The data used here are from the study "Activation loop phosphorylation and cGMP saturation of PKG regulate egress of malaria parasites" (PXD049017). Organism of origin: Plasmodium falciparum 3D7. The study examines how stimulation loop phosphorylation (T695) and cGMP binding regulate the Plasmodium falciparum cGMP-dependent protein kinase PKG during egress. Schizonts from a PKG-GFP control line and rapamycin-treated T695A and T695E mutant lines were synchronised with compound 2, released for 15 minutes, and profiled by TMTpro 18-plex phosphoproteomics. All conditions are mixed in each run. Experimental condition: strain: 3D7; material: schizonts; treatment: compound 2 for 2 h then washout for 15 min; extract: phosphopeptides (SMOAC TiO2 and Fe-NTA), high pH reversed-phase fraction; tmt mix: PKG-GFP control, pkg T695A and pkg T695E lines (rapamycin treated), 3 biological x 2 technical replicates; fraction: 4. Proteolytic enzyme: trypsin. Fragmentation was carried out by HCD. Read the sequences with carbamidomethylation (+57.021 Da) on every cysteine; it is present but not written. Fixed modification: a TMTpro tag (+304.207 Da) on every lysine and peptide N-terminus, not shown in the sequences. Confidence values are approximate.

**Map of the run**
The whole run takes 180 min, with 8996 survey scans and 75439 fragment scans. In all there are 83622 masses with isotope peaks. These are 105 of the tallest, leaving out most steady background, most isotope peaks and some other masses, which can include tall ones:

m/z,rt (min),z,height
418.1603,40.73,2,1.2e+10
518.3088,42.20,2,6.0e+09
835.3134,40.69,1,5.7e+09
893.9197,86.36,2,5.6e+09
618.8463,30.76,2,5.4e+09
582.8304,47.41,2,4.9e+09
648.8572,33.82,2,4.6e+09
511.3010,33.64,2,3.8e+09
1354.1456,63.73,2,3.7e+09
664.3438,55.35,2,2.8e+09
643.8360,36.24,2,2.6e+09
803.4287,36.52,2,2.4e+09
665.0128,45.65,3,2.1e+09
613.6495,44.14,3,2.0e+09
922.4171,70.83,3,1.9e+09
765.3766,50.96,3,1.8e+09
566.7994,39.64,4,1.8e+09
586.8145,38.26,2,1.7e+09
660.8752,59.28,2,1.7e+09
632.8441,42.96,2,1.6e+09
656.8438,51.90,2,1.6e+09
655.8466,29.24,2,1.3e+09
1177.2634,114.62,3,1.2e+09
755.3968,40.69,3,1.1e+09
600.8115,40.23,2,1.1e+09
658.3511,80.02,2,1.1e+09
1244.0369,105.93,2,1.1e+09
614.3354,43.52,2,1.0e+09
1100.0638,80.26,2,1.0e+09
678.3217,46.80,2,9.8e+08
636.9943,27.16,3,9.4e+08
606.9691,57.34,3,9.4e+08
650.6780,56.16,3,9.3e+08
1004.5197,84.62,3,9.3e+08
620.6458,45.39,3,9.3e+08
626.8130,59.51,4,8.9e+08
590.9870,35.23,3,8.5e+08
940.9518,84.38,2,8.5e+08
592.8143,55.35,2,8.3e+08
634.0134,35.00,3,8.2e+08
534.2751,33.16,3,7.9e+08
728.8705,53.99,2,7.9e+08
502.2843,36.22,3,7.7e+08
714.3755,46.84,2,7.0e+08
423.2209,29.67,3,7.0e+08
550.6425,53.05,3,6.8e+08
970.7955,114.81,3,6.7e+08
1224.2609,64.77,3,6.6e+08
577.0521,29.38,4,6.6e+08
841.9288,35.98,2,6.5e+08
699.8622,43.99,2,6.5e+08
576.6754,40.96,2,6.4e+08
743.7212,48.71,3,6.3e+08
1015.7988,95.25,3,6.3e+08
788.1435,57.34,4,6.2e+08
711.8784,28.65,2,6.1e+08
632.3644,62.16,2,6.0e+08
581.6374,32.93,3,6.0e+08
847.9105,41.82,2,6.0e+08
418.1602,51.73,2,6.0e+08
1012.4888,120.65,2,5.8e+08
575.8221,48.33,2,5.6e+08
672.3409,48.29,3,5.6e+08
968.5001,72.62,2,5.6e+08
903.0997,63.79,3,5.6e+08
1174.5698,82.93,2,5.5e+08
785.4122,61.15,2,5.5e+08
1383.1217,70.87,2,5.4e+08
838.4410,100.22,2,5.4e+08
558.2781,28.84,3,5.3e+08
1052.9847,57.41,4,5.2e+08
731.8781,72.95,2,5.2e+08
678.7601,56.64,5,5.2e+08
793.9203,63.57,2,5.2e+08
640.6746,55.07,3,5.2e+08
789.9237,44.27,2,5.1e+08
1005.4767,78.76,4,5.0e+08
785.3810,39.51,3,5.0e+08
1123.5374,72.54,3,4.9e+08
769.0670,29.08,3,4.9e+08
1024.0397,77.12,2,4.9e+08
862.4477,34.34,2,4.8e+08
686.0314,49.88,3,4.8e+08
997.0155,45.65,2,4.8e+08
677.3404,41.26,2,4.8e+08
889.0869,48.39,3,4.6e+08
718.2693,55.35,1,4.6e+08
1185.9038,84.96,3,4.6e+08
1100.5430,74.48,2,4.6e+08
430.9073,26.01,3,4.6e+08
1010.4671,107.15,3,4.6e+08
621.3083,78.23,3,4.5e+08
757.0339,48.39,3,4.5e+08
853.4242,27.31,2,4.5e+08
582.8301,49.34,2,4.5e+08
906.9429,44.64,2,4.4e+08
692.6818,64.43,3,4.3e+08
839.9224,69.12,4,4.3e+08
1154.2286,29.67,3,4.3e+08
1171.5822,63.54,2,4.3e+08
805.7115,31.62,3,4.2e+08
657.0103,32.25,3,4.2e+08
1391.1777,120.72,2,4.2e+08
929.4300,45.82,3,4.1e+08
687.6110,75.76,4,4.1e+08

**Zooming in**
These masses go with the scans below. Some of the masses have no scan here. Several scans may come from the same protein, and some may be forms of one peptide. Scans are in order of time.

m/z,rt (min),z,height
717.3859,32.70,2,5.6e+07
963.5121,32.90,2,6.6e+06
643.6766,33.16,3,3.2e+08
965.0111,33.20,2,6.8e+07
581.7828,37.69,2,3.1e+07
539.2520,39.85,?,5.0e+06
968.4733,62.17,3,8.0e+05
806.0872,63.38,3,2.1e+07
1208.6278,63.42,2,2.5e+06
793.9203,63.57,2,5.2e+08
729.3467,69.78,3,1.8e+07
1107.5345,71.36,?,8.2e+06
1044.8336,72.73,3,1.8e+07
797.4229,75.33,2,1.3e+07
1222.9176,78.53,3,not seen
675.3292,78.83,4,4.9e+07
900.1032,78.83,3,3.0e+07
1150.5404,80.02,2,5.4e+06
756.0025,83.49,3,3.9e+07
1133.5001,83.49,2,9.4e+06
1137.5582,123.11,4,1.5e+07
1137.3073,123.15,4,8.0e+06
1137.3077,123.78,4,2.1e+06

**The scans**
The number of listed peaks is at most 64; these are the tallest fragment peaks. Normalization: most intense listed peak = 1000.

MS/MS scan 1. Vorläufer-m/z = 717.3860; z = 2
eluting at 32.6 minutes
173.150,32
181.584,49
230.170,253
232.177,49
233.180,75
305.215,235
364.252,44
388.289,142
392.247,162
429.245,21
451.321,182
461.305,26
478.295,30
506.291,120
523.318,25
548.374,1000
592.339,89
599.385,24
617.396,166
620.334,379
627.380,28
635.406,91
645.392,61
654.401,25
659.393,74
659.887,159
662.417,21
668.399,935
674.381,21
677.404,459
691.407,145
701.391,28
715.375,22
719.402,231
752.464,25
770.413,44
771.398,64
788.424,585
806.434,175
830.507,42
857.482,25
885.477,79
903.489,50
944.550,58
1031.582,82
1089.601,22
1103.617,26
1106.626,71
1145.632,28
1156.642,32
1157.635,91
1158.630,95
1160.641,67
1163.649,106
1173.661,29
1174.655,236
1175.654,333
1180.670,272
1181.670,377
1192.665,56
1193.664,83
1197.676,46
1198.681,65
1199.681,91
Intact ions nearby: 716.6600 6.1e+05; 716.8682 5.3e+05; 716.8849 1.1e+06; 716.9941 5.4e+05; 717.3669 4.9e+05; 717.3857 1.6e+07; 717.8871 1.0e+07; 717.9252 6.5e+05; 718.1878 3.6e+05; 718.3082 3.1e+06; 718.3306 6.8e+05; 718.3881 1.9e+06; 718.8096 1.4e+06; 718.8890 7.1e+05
Assigned peaks:
451.321	y1 +K
548.374	y2 +P
715.375	y3 +S(+79.97)
392.247	b1 +S
506.291	b2 +N
620.334	b3 +N
719.402	b4 +V
617.396	y3-H3PO4
830.507	y5-H3PO4
944.550	y6-H3PO4
701.391	b4-H2O
788.424	b5-H3PO4
885.477	b6-H3PO4
364.252	a1
478.295	a2
592.339	a3
691.407	a4
668.399	parent-H3PO4 2+
305.215	tag ion
ID: SNNVS(+79.97)PK (0.99)

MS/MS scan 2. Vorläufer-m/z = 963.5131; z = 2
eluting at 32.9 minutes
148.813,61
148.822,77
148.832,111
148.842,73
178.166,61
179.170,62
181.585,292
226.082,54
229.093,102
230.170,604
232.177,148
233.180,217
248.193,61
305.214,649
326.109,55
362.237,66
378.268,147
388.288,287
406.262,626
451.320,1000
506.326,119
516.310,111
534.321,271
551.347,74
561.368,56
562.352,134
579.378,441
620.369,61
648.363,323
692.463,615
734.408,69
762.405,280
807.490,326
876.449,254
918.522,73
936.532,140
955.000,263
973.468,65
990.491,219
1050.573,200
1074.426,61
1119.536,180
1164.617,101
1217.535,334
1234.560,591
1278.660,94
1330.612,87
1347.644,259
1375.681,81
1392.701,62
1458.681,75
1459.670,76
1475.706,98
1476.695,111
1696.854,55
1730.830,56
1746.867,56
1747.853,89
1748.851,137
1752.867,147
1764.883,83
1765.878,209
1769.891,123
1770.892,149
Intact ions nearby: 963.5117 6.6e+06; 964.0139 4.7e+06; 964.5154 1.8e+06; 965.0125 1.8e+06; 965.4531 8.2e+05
Assigned peaks:
451.320	y1 +K
579.378	y2 +Q
692.463	y3 +L
807.490	y4 +D
936.532	y5 +E
1050.573	y6 +N
1164.617	y7 +N
1278.660	y8 +N
1392.701	y9 +N
406.262	b1 +T
534.321	b2 +Q
648.363	b3 +N
762.405	b4 +N
876.449	b5 +N
990.491	b6 +N
1119.536	b7 +E
1234.560	b8 +D
1347.644	b9 +L
1475.706	b10 +Q
561.368	y2-H2O
562.352	y2-NH3
918.522	y5-H2O
1375.681	y9-NH3
516.310	b2-H2O
973.468	b6-NH3
1217.535	b8-NH3
1330.612	b9-NH3
1458.681	b10-NH3
378.268	a1
506.326	a2
620.369	a3
734.408	a4
955.000	parent-NH3 2+
229.093	internal NN
305.214	tag ion
ID: TQNNNNEDLQK (0.99)

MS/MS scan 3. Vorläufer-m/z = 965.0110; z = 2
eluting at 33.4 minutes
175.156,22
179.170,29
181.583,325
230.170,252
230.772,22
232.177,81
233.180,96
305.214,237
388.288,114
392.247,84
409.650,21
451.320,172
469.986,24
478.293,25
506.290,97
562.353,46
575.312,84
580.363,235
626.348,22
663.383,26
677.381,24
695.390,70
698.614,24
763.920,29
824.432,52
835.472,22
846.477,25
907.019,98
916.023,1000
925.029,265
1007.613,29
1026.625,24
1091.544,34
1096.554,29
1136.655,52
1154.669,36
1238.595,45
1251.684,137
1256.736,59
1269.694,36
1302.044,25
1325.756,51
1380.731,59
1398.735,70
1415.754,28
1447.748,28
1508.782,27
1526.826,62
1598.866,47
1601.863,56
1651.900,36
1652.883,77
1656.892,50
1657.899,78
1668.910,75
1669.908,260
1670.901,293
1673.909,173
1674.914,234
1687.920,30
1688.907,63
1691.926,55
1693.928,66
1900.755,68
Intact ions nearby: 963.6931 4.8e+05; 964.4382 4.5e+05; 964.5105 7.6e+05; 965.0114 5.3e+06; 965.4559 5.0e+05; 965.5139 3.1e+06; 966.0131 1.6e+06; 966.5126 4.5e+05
Assigned peaks:
451.320	y1 +K
580.363	y2 +E
695.390	y3 +D
824.432	y4 +E
1256.736	y5 +K
392.247	b1 +S
506.290	b2 +N
562.353	y2-H2O
677.381	y3-H2O
1325.756	y6-H3PO4
663.383	y6-H3PO4 2+
575.312	b3-H3PO4
1007.613	b4-H3PO4
1136.655	b5-H3PO4
1251.684	b6-H3PO4
626.348	b6-H3PO4 2+
1380.731	b7-H3PO4
478.293	a2
916.023	parent-H3PO4 2+
305.214	tag ion
ID: SNS(+79.97)KEDEK (0.99)

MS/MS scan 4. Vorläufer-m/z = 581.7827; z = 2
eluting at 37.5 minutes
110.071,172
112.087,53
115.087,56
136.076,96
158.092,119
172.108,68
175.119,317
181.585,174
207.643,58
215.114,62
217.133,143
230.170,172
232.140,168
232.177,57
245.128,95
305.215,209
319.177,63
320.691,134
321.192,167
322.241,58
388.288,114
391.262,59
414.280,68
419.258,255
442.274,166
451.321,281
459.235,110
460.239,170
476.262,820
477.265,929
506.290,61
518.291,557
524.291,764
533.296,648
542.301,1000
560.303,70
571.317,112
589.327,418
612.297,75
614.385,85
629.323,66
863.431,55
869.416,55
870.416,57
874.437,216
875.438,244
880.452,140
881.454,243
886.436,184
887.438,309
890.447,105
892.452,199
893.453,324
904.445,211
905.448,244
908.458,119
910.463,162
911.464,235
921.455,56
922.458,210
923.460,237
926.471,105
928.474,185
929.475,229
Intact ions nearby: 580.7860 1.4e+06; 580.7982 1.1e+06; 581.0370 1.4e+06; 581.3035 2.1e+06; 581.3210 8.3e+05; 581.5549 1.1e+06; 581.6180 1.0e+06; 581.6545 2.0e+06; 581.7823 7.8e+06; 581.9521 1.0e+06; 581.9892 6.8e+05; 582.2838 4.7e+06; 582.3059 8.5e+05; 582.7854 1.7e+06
Assigned peaks:
175.119	y1 +R
232.140	y2 +G
476.262	y4 +PF
419.258	b1 +N
506.290	b2 +S
158.092	y1-NH3
215.114	y2-NH3
459.235	y4-NH3
589.327	b3-H3PO4
391.262	a1
112.087	Imm-R-NH3
305.215	tag ion
ID: NST(+79.97)PFGR (0.98)

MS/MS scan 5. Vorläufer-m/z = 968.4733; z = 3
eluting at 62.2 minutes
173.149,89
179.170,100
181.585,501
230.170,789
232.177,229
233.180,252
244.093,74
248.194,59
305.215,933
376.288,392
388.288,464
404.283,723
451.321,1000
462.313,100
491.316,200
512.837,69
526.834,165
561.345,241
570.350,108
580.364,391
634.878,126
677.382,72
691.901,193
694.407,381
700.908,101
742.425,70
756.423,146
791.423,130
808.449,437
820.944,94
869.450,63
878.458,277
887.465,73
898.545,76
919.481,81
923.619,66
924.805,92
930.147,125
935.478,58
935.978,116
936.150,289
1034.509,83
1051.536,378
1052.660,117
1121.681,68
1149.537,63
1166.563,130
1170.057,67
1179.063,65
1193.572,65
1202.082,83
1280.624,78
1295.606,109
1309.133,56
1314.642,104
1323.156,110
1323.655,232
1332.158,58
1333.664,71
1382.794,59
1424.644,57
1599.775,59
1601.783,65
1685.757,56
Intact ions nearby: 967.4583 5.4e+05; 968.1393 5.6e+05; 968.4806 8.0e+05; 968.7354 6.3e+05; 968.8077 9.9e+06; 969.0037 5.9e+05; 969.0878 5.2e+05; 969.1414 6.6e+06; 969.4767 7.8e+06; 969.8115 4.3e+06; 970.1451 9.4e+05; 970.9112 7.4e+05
Assigned peaks: none made
ID: unknown

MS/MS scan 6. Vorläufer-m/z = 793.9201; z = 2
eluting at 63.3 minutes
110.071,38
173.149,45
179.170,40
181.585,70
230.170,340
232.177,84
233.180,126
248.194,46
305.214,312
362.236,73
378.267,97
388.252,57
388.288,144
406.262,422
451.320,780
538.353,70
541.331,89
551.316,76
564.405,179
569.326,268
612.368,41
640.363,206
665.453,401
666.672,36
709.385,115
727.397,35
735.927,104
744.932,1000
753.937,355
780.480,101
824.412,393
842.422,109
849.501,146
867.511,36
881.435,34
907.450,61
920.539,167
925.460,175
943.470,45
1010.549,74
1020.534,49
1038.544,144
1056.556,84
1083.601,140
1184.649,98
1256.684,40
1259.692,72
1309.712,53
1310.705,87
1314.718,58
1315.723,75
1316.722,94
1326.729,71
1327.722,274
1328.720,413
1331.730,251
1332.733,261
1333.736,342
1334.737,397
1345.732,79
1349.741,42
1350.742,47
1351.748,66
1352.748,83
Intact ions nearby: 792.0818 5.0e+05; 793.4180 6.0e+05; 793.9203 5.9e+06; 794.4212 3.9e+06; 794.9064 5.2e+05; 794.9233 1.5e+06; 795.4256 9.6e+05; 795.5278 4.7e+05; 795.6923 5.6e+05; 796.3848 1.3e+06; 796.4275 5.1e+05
Assigned peaks:
451.320	y1 +K
564.405	y2 +I
665.453	y3 +T
780.480	y4 +D
406.262	b1 +T
569.326	b2 +Y
640.363	b3 +A
849.501	y5-H3PO4
920.539	y6-H3PO4
1083.601	y7-H3PO4
551.316	b2-H2O
709.385	b4-H3PO4
824.412	b5-H3PO4
925.460	b6-H3PO4
1038.544	b7-H3PO4
378.267	a1
541.331	a2
612.368	a3
744.932	parent-H3PO4 2+
305.214	tag ion
ID: TYAS(+79.97)DTIK (0.95)

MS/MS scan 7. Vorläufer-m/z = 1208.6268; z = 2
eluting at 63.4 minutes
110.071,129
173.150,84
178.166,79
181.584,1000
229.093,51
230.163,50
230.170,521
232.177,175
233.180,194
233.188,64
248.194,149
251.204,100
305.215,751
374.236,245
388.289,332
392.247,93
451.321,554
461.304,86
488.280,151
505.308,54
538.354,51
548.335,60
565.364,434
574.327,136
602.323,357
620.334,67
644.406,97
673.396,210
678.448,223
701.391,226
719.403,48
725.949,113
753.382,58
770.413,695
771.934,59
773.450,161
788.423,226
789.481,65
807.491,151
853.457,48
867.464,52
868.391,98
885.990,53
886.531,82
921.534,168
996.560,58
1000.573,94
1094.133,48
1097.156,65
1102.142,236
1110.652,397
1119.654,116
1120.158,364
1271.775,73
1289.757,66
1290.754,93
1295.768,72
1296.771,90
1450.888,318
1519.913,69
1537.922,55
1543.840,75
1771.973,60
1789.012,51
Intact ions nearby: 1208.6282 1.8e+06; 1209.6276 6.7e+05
Assigned peaks:
451.321	y1 +K
565.364	y2 +N
678.448	y3 +I
807.491	y4 +E
921.534	y5 +N
1450.888	y7 +PK
725.949	y7 2+
548.335	y2-NH3
789.481	y4-H2O
1519.913	y8-H3PO4
488.280	b2-H3PO4
602.323	b3-H3PO4
701.391	b4-H3PO4
868.391	b5-H3PO4
644.406	internal PKN
773.450	internal PKNE
886.531	internal PKNEI
1000.573	internal PKNEIN
305.215	tag ion
ID: S(+79.97)NNVS(+79.97)PKNEINK (0.99)

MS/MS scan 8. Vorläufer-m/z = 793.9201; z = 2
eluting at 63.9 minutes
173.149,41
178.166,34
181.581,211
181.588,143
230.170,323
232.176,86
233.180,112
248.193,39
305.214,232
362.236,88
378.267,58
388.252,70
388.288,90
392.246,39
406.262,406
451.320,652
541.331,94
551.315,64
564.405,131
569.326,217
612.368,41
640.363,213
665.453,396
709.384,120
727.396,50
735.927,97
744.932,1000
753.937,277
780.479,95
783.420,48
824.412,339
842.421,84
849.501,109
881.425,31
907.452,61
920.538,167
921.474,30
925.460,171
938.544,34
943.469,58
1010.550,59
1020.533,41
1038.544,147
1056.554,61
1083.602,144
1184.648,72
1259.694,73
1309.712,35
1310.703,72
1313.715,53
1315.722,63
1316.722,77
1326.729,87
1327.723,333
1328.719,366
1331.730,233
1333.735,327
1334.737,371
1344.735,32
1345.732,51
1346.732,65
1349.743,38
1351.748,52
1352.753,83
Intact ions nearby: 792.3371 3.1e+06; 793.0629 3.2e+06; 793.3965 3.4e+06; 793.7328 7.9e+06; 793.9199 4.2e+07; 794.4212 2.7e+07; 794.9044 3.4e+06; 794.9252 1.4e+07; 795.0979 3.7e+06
Same precursor as scan 6. Recurring here: scan 6's b1, b2, b3, y1, y2, y3 and y4.
Assigned peaks:
451.320	y1 +K
564.405	y2 +I
665.453	y3 +T
780.479	y4 +D
406.262	b1 +T
569.326	b2 +Y
640.363	b3 +A
849.501	y5-H3PO4
920.538	y6-H3PO4
1083.602	y7-H3PO4
551.315	b2-H2O
709.384	b4-H3PO4
824.412	b5-H3PO4
925.460	b6-H3PO4
1038.544	b7-H3PO4
378.267	a1
541.331	a2
612.368	a3
744.932	parent-H3PO4 2+
305.214	tag ion
ID: TYAS(+79.97)DTIK (0.90); else TYASDT(+79.97)IK (0.05)

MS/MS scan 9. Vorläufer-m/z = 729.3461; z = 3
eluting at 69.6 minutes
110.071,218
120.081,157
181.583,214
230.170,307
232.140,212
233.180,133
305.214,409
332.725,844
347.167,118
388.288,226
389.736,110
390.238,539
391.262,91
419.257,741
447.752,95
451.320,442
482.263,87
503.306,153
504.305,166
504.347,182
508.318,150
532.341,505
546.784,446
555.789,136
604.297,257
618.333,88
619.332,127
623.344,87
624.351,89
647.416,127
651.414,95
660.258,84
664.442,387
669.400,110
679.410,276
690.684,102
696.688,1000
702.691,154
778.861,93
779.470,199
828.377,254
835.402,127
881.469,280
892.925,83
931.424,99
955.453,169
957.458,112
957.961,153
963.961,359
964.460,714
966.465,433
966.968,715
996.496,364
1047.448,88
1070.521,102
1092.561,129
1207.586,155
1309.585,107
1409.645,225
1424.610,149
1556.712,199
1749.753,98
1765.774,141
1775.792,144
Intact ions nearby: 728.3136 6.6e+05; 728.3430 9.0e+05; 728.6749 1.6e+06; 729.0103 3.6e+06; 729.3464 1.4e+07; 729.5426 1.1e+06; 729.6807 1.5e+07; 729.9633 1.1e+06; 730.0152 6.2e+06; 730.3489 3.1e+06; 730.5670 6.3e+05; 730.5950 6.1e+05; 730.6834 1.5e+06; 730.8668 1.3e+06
Assigned peaks:
451.320	y1 +K
664.442	y3 +GR
332.725	y3 2+
779.470	y4 +D
390.238	y4 2+
447.752	y5 2+ +D
419.257	b1 +N
532.341	b2 +L
679.410	b3 +F
881.469	b5 +SD
996.496	b6 +D
647.416	y3-NH3
482.263	y6-H3PO4 2+
1092.561	y7-H3PO4
546.784	y7-H3PO4 2+
1207.586	y8-H3PO4
604.297	y8-H3PO4 2+
1409.645	y10-H3PO4
1556.712	y11-H3PO4
778.861	y11-H3PO4 2+
1749.753	y12-H2O
835.402	y12-H3PO4 2+
1309.585	b9-H3PO4
1424.610	b10-H3PO4
391.262	a1
504.347	a2
651.414	a3
696.688	parent-H3PO4 3+
120.081	Imm-F
305.214	tag ion
ID: NLFSDDES(+79.97)DDGRK (0.99)

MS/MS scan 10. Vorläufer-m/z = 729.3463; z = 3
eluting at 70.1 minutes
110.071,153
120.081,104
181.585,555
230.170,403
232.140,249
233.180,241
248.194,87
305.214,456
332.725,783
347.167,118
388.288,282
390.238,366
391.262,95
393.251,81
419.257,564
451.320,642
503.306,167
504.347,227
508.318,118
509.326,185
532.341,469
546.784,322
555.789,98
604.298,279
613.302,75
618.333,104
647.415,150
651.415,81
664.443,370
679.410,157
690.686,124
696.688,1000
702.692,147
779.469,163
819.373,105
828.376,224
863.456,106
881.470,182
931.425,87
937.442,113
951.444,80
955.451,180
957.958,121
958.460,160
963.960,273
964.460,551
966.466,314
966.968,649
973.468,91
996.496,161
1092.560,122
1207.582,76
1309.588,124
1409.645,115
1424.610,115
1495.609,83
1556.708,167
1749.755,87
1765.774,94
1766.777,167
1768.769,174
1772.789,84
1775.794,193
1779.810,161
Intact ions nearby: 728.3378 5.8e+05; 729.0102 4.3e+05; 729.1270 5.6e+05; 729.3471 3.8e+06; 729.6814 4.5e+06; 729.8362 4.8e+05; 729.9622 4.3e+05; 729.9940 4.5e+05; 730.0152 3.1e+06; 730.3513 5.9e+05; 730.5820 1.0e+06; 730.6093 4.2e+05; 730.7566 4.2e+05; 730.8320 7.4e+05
Same precursor as scan 9 and at about the same time. Shared peaks include scan 9's b3, b5, b6, y1, y3, y3 2+, y4 and y4 2+.
Assigned peaks:
451.320	y1 +K
664.443	y3 +GR
332.725	y3 2+
779.469	y4 +D
390.238	y4 2+
419.257	b1 +N
532.341	b2 +L
679.410	b3 +F
881.470	b5 +SD
996.496	b6 +D
647.415	y3-NH3
1092.560	y7-H3PO4
546.784	y7-H3PO4 2+
1207.582	y8-H3PO4
604.298	y8-H3PO4 2+
1409.645	y10-H3PO4
1556.708	y11-H3PO4
1749.755	y12-H2O
863.456	b5-H2O
1309.588	b9-H3PO4
1424.610	b10-H3PO4
819.373	b12-H3PO4 2+
391.262	a1
504.347	a2
651.415	a3
696.688	parent-H3PO4 3+
120.081	Imm-F
305.214	tag ion
ID: NLFSDDES(+79.97)DDGRK (0.99)

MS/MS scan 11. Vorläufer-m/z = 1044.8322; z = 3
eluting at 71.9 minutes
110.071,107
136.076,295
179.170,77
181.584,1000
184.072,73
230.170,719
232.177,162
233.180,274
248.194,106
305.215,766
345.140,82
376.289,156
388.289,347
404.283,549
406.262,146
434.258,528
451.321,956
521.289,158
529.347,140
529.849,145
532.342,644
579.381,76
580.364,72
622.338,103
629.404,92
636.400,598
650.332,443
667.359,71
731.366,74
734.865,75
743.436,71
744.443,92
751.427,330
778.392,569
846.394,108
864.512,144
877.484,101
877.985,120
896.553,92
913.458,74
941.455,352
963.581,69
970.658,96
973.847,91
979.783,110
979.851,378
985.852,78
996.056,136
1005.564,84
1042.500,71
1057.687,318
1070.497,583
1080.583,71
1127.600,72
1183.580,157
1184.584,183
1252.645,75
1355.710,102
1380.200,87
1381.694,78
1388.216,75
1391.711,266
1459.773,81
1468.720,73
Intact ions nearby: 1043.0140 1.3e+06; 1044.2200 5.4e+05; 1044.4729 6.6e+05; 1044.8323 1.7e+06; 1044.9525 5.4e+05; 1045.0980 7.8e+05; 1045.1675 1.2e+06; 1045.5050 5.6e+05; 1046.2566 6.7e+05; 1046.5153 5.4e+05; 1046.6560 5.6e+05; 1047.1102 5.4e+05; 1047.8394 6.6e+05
Assigned peaks:
451.321	y1 +K
970.658	y3 +SK
1057.687	y4 +S
529.347	y4 2+
629.404	y6 2+ +TV
434.258	b1 +E
521.289	b2 +S
650.332	b3 +E
778.392	b4 +Q
941.455	b5 +Y
1070.497	b6 +E
1183.580	b7 +I
406.262	a1
622.338	a3
913.458	a5
1042.500	a6
345.140	internal SEQ
136.076	Imm-Y
305.215	tag ion
529.849	y4 2+ iso1
1184.584	b7 iso1
ID: ESEQYEIS(+79.97)S(+79.97)ENDTVSSKK (0.85); else ESEQYEISS(+79.97)ENDT(+79.97)VSSKK (0.10); else ESEQYEIS(+79.97)SENDT(+79.97)VSSKK (0.05)

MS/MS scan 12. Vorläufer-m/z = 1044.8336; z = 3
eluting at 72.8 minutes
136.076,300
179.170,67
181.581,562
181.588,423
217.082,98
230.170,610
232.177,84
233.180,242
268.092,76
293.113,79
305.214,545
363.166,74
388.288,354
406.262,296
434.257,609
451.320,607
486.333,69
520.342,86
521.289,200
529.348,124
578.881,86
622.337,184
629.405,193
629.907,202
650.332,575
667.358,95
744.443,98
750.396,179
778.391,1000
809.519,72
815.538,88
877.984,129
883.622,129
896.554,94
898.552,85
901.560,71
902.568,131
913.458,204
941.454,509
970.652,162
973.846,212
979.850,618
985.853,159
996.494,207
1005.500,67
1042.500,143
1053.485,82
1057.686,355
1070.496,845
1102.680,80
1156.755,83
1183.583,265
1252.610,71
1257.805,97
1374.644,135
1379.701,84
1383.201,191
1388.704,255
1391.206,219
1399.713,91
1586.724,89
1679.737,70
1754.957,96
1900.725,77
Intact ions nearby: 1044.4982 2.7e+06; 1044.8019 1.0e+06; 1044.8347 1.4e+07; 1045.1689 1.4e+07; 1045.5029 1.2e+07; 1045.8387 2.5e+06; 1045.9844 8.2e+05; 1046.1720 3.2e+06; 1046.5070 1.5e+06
The same precursor as scan 11. The peaks in common include scan 11's b5, b6, b7, y1, y3, y4, y4 2+ and y6 2+.
Assigned peaks:
451.320	y1 +K
883.622	y2 +K
970.652	y3 +S
1057.686	y4 +S
529.348	y4 2+
1156.755	y5 +V
578.881	y5 2+
1257.805	y6 +T
629.405	y6 2+
434.257	b1 +E
521.289	b2 +S
650.332	b3 +E
778.391	b4 +Q
941.454	b5 +Y
1070.496	b6 +E
1183.583	b7 +I
520.342	y4-H2O 2+
1252.610	b8-H3PO4
406.262	a1
622.337	a3
750.396	a4
913.458	a5
1042.500	a6
217.082	internal SE
293.113	internal YE
136.076	Imm-Y
305.214	tag ion
629.907	y6 2+ iso1
ID: ESEQYEIS(+79.97)S(+79.97)ENDTVSSKK (0.99)

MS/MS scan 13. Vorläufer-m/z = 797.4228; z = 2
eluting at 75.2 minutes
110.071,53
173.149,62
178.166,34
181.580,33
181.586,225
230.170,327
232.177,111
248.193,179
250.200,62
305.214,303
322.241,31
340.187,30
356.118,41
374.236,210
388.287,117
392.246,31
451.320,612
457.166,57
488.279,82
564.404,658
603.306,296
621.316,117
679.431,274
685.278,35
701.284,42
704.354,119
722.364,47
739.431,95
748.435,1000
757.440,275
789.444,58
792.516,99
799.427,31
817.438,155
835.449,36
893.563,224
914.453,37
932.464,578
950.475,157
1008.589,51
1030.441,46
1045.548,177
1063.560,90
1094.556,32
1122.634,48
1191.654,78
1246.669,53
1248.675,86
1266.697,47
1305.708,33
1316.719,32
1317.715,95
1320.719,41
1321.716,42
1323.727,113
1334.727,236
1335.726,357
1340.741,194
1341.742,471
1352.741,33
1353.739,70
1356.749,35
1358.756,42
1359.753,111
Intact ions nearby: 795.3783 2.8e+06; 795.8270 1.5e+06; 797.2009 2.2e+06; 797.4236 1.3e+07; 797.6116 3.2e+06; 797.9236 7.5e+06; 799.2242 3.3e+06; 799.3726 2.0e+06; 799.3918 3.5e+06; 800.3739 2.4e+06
Assigned peaks:
451.320	y1 +K
564.404	y2 +I
679.431	y3 +D
792.516	y4 +L
893.563	y5 +T
1008.589	y6 +D
1122.634	y7 +N
701.284	b3 +S(+79.97)ND
1030.441	b6 +TLD
488.279	b2-H3PO4
603.306	b3-H3PO4
704.354	b4-H3PO4
817.438	b5-H3PO4
932.464	b6-H3PO4
1045.548	b7-H3PO4
748.435	parent-H3PO4 2+
305.214	tag ion
ID: S(+79.97)NDTLDIK (0.99)

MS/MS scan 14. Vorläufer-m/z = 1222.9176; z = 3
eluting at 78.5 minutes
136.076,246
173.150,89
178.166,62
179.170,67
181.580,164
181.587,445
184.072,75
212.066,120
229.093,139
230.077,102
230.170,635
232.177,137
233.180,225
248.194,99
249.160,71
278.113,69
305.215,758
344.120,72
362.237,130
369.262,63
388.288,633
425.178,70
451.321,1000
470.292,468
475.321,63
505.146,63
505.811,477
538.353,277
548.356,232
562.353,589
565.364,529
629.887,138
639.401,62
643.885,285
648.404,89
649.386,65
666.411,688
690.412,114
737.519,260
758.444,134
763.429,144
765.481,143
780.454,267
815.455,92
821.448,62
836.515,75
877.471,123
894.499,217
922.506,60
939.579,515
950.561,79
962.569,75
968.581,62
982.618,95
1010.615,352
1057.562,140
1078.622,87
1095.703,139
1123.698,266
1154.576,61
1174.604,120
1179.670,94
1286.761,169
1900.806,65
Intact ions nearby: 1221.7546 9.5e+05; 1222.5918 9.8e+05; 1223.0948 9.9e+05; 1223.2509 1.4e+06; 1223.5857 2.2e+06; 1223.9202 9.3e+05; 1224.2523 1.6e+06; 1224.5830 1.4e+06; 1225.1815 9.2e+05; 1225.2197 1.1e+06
Assigned peaks:
451.321	y1 +K
565.364	y2 +N
666.411	y3 +T
780.454	y4 +N
894.499	y5 +N
1057.562	y6 +Y
737.519	b1 +K
369.262	b1 2+
939.579	b3 +SD
470.292	b3 2+
1010.615	b4 +A
505.811	b4 2+
1123.698	b5 +I
562.353	b5 2+
1286.761	b6 +Y
643.885	b6 2+
815.455	b9 2+ +IDD
648.404	y3-H2O
649.386	y3-NH3
763.429	y4-NH3
877.471	y5-NH3
1154.576	y7-NH3
982.618	a4
1095.703	a5
229.093	internal NN
230.077	internal DN
278.113	internal NY
136.076	Imm-Y
305.215	tag ion
ID: KSDAIYIDDNES(+79.97)NNNNNYNNTNK (0.99)

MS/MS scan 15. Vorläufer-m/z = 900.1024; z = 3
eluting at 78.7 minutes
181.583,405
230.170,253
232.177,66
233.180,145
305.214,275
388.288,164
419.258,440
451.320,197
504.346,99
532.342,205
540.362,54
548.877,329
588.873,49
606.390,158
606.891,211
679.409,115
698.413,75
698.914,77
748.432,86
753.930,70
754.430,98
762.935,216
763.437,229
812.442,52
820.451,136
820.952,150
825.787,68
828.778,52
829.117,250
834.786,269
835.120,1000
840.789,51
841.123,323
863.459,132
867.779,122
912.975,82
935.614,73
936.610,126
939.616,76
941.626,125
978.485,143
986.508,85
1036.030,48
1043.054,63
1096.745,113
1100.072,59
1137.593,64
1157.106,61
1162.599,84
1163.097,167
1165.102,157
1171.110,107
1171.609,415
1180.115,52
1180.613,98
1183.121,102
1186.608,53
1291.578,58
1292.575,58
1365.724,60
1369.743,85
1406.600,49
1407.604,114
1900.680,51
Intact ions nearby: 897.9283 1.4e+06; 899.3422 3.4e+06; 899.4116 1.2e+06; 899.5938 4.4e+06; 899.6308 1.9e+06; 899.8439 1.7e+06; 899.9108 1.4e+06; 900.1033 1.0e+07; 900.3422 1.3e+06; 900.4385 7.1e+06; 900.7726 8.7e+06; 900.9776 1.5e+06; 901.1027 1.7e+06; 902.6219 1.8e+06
Relative to scan 10, this peptide measures about 512.27 Da heavier. Recurring here: scan 10's b1, b2, b3 and y1.
Assigned peaks:
451.320	y1 +K
1096.745	y4 +GRK
548.877	y4 2+
606.390	y5 2+ +D
419.258	b1 +N
532.342	b2 +L
679.409	b3 +F
540.362	y4-NH3 2+
698.413	y7-H3PO4 2+
762.935	y8-H3PO4 2+
820.451	y9-H3PO4 2+
748.432	b4-H3PO4
863.459	b5-H3PO4
978.485	b6-H3PO4
504.346	a2
305.214	tag ion
606.891	y5 2+ iso1
698.914	y7-H3PO4 2+ iso1
763.437	y8-H3PO4 2+ iso1
820.952	y9-H3PO4 2+ iso1
ID: NLFS(+79.97)DDES(+79.97)DDGRKK (0.99)

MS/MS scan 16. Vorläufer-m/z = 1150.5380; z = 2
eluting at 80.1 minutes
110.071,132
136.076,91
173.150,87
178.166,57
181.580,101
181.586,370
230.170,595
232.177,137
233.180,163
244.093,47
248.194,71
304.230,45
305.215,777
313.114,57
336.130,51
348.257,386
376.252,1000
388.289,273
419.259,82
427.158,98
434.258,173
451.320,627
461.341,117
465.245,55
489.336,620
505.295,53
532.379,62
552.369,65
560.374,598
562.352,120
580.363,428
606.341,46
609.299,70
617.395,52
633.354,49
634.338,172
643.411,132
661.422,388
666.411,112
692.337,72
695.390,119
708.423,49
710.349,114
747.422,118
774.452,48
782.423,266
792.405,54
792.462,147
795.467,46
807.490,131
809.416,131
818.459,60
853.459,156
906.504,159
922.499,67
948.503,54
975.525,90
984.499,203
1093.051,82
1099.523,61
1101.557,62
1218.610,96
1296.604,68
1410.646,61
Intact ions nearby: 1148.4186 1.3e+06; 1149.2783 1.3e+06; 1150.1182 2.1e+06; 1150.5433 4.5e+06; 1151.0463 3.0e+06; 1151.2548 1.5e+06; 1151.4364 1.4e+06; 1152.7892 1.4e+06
Assigned peaks:
451.320	y1 +K
580.363	y2 +E
695.390	y3 +D
782.423	y4 +S
853.459	y5 +A
984.499	y6 +M
1099.523	y7 +D
376.252	b1 +A
489.336	b2 +L
560.374	b3 +A
661.422	b4 +T
792.462	b5 +M
906.504	b6 +N
562.352	y2-H2O
1296.604	y9-H3PO4
1410.646	y10-H3PO4
643.411	b4-H2O
774.452	b5-H2O
975.525	b7-H3PO4
1218.610	b9-H3PO4
348.257	a1
461.341	a2
532.379	a3
1101.557	parent-H3PO4 2+
244.093	internal QD
305.215	tag ion
ID: ALATMNS(+79.97)QDMASDEK (0.90)

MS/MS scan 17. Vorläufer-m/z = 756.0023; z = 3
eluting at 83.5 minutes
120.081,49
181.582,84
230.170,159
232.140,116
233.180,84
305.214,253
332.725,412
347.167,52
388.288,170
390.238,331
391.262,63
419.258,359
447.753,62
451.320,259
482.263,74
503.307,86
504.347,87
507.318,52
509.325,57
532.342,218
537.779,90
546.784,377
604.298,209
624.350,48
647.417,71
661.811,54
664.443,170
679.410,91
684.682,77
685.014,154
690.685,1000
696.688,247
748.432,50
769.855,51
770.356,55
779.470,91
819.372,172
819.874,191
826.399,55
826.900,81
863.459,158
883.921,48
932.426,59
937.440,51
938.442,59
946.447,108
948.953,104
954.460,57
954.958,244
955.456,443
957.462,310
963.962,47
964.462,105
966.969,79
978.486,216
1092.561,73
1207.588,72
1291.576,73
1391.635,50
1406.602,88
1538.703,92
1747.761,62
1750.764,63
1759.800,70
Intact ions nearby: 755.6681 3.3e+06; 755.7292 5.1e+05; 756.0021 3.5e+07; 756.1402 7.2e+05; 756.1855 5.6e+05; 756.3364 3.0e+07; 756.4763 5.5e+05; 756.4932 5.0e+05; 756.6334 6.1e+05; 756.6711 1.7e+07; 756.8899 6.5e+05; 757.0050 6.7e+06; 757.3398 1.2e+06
Against scan 10, the neutral mass is about 79.97 Da heavier. The peaks in common include scan 10's b1, b2, b3, y1, y3, y3 2+, y4 and y4 2+.
Assigned peaks:
451.320	y1 +K
664.443	y3 +GR
332.725	y3 2+
779.470	y4 +D
390.238	y4 2+
447.753	y5 2+ +D
419.258	b1 +N
532.342	b2 +L
679.410	b3 +F
647.417	y3-NH3
482.263	y6-H3PO4 2+
1092.561	y7-H3PO4
546.784	y7-H3PO4 2+
1207.588	y8-H3PO4
604.298	y8-H3PO4 2+
661.811	y9-H3PO4 2+
748.432	b4-H3PO4
863.459	b5-H3PO4
978.486	b6-H3PO4
391.262	a1
504.347	a2
120.081	Imm-F
305.214	tag ion
ID: NLFS(+79.97)DDES(+79.97)DDGRK (0.99)

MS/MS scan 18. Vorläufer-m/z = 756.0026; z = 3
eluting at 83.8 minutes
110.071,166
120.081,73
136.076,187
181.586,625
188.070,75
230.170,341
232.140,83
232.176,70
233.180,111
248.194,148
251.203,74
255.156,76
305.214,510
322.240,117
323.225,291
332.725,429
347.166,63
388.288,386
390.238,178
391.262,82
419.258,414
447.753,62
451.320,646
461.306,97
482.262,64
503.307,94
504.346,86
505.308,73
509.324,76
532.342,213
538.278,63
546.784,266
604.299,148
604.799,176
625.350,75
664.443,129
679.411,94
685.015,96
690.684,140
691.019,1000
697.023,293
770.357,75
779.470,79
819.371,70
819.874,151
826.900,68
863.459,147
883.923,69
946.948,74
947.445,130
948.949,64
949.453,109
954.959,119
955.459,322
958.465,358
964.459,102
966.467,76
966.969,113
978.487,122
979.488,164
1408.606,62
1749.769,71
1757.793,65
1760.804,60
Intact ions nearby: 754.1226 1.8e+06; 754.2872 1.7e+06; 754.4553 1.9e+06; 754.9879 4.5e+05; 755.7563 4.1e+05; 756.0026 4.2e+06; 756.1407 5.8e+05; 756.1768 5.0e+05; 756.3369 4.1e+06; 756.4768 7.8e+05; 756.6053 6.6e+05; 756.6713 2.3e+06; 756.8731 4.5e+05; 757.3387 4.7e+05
The same precursor as scan 17 and at about the same time. Recurring here: scan 17's b2, b3, y1, y3, y3 2+, y4, y4 2+ and y5 2+.
Assigned peaks:
451.320	y1 +K
664.443	y3 +GR
332.725	y3 2+
779.470	y4 +D
390.238	y4 2+
447.753	y5 2+ +D
419.258	b1 +N
532.342	b2 +L
679.411	b3 +F
482.262	y6-H3PO4 2+
546.784	y7-H3PO4 2+
604.299	y8-H3PO4 2+
1749.769	y12-H3PO4
863.459	b5-H3PO4
978.487	b6-H3PO4
391.262	a1
504.346	a2
120.081	Imm-F
305.214	tag ion
604.799	y8-H3PO4 2+ iso1
ID: NLFS(+79.97)DDES(+79.97)DDGRK (0.99)

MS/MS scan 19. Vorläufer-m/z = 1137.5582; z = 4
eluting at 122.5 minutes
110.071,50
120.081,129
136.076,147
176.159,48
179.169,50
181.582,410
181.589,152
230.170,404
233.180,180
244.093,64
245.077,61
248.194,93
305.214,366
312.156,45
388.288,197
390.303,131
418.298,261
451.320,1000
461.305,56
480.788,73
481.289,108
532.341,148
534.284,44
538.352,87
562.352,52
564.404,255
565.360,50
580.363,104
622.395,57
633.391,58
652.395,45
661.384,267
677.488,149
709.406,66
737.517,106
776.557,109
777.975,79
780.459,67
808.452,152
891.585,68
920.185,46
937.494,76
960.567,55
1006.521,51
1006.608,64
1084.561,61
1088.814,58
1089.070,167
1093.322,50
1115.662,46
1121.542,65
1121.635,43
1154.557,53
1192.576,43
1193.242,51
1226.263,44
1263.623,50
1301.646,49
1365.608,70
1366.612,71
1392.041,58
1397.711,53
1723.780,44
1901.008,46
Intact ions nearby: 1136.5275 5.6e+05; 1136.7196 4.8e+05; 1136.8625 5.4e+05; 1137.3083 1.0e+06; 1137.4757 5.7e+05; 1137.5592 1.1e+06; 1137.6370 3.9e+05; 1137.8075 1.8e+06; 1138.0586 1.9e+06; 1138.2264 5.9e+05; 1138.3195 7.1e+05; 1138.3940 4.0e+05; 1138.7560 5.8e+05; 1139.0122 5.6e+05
Assigned peaks:
451.320	y1 +K
564.404	y2 +I
677.488	y3 +L
776.557	y4 +V
891.585	y5 +D
1006.608	y6 +D
1121.635	y7 +D
1115.662	y11 2+
418.298	b1 +L
532.341	b2 +N
661.384	b3 +E
808.452	b4 +F
937.494	b5 +E
1006.521	b6-H3PO4
1121.542	b7-H3PO4
1365.608	b9-H3PO4
390.303	a1
633.391	a3
780.459	a4
244.093	internal NE
245.077	internal DE
562.352	internal KE
120.081	Imm-F
305.214	tag ion
1366.612	b9-H3PO4 iso1
ID: LNEFES(+79.97)DEDIDELSES(+79.97)KEDKDDDVLIK with an M+1 precursor (0.50); else LNEFES(+79.97)DEDIDELS(+79.97)ESKEDKDDDVLIK with an M+1 precursor (0.45)

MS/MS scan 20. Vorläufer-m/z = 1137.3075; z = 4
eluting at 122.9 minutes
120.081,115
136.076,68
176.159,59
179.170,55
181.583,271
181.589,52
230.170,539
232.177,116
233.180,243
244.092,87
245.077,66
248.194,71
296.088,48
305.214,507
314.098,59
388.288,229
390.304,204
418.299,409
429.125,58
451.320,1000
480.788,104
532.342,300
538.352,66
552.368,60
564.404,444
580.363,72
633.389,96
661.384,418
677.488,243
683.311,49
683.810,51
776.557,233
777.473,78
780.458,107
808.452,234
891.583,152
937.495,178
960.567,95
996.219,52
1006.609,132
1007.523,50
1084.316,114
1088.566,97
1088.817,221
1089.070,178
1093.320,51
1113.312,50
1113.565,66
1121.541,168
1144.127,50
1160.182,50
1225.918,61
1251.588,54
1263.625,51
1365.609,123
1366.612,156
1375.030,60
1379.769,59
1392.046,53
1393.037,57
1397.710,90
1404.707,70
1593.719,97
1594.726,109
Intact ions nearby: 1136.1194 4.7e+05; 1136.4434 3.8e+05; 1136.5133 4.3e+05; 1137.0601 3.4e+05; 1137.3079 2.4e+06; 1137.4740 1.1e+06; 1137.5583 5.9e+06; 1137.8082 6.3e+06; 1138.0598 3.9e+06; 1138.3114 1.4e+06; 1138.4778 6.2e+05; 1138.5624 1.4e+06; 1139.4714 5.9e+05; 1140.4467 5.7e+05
Assigned peaks:
451.320	y1 +K
564.404	y2 +I
677.488	y3 +L
776.557	y4 +V
891.583	y5 +D
1006.609	y6 +D
777.473	y8 2+ +KD
418.299	b1 +L
532.342	b2 +N
661.384	b3 +E
808.452	b4 +F
937.495	b5 +E
1121.541	b7-H3PO4
1365.609	b9-H3PO4
1593.719	b11-H3PO4
390.304	a1
633.389	a3
780.458	a4
244.092	internal NE
245.077	internal DE
120.081	Imm-F
305.214	tag ion
1366.612	b9-H3PO4 iso1
1594.726	b11-H3PO4 iso1
ID: LNEFES(+79.97)DEDIDELS(+79.97)ESKEDKDDDVLIK (0.55); else LNEFES(+79.97)DEDIDELSES(+79.97)KEDKDDDVLIK (0.45)

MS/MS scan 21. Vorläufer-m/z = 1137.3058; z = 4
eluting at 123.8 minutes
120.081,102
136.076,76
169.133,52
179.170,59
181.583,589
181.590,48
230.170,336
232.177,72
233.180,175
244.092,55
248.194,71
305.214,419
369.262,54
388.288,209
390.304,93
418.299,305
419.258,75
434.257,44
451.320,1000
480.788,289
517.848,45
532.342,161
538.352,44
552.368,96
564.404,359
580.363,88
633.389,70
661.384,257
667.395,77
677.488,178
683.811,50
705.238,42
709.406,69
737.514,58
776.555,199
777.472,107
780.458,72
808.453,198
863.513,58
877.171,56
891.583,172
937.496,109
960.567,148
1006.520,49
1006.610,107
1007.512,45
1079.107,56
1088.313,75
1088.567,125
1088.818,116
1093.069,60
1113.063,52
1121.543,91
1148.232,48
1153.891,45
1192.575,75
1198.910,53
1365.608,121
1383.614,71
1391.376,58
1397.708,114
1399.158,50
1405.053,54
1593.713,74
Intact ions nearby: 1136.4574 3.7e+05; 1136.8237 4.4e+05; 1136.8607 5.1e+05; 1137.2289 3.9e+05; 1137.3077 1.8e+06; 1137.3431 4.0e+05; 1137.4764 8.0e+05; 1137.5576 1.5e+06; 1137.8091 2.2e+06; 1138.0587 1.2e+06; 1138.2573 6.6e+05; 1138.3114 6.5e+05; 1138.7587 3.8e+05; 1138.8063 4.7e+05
Assigned peaks:
451.320	y1 +K
564.404	y2 +I
677.488	y3 +L
776.555	y4 +V
891.583	y5 +D
1006.610	y6 +D
777.472	y8 2+ +KD
418.299	b1 +L
532.342	b2 +N
661.384	b3 +E
808.453	b4 +F
937.496	b5 +E
1006.520	b6-H3PO4
1121.543	b7-H3PO4
1365.608	b9-H3PO4
1593.713	b11-H3PO4
390.304	a1
633.389	a3
780.458	a4
244.092	internal NE
120.081	Imm-F
305.214	tag ion
ID: LNEFES(+79.97)DEDIDELS(+79.97)ESKEDKDDDVLIK (0.50); else LNEFES(+79.97)DEDIDELSES(+79.97)KEDKDDDVLIK (0.45)

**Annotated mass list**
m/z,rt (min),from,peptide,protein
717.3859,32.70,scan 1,SNNVS(+79.97)PK,Replication factor C subunit 1 (O96271)
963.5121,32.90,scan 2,TQNNNNEDLQK,Replication factor C subunit 1 (O96271)
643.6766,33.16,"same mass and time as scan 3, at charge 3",SNS(+79.97)KEDEK,Replication factor C subunit 1 (O96271)
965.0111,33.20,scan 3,SNS(+79.97)KEDEK,Replication factor C subunit 1 (O96271)
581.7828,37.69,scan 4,NST(+79.97)PFGR,DNA replication licensing factor MCM3 (Q8I3J5)
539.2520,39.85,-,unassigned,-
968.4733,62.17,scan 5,unassigned,-
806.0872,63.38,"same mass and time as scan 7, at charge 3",S(+79.97)NNVS(+79.97)PKNEINK,Replication factor C subunit 1 (O96271)
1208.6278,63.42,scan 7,S(+79.97)NNVS(+79.97)PKNEINK,Replication factor C subunit 1 (O96271)
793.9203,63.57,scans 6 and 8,TYAS(+79.97)DTIK,Replication factor C subunit 1 (O96271)
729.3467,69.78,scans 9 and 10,NLFSDDES(+79.97)DDGRK,Replication factor C subunit 1 (O96271)
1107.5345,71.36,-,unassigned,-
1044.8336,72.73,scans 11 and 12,ESEQYEIS(+79.97)S(+79.97)ENDTVSSKK,Replication factor C subunit 1 (O96271)
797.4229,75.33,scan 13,S(+79.97)NDTLDIK,DNA replication licensing factor MCM3 (Q8I3J5)
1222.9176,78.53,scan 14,KSDAIYIDDNES(+79.97)NNNNNYNNTNK,Replication factor C subunit 1 (O96271)
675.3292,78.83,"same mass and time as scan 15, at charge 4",NLFS(+79.97)DDES(+79.97)DDGRKK,Replication factor C subunit 1 (O96271)
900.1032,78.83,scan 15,NLFS(+79.97)DDES(+79.97)DDGRKK,Replication factor C subunit 1 (O96271)
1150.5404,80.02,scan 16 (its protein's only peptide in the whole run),ALATMNS(+79.97)QDMASDEK,"Transcription elongation factor s-II, putative (Q8IBV2) (rests on one peptide)"
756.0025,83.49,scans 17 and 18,NLFS(+79.97)DDES(+79.97)DDGRK,Replication factor C subunit 1 (O96271)
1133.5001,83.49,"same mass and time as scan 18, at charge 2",NLFS(+79.97)DDES(+79.97)DDGRK,Replication factor C subunit 1 (O96271)
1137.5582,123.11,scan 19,LNEFES(+79.97)DEDIDELSES(+79.97)KEDKDDDVLIK with an M+1 precursor (site uncertain),Replication factor C subunit 1 (O96271)
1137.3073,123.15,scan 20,LNEFES(+79.97)DEDIDELS(+79.97)ESKEDKDDDVLIK (site uncertain),Replication factor C subunit 1 (O96271)
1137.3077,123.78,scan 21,LNEFES(+79.97)DEDIDELS(+79.97)ESKEDKDDDVLIK (site uncertain),Replication factor C subunit 1 (O96271)

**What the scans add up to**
- Scans 1, 2, 3, 6, 7, 8, 9, 10, 11, 12, 14, 15, 17, 18, 19, 20 and 21: 10 peptides of Replication factor C subunit 1 (PF3D7_0219600, O96271). These scans cover residues 7-20, 53-75, 116-123, 149-160, 168-185, 197-207, 310-317 and 854-880 of its 904 residues.
- Scans 4 and 13: 2 peptides of DNA replication licensing factor MCM3 (PF3D7_0527000, Q8I3J5). These scans cover residues 9-15 and 881-888 of its 962 residues.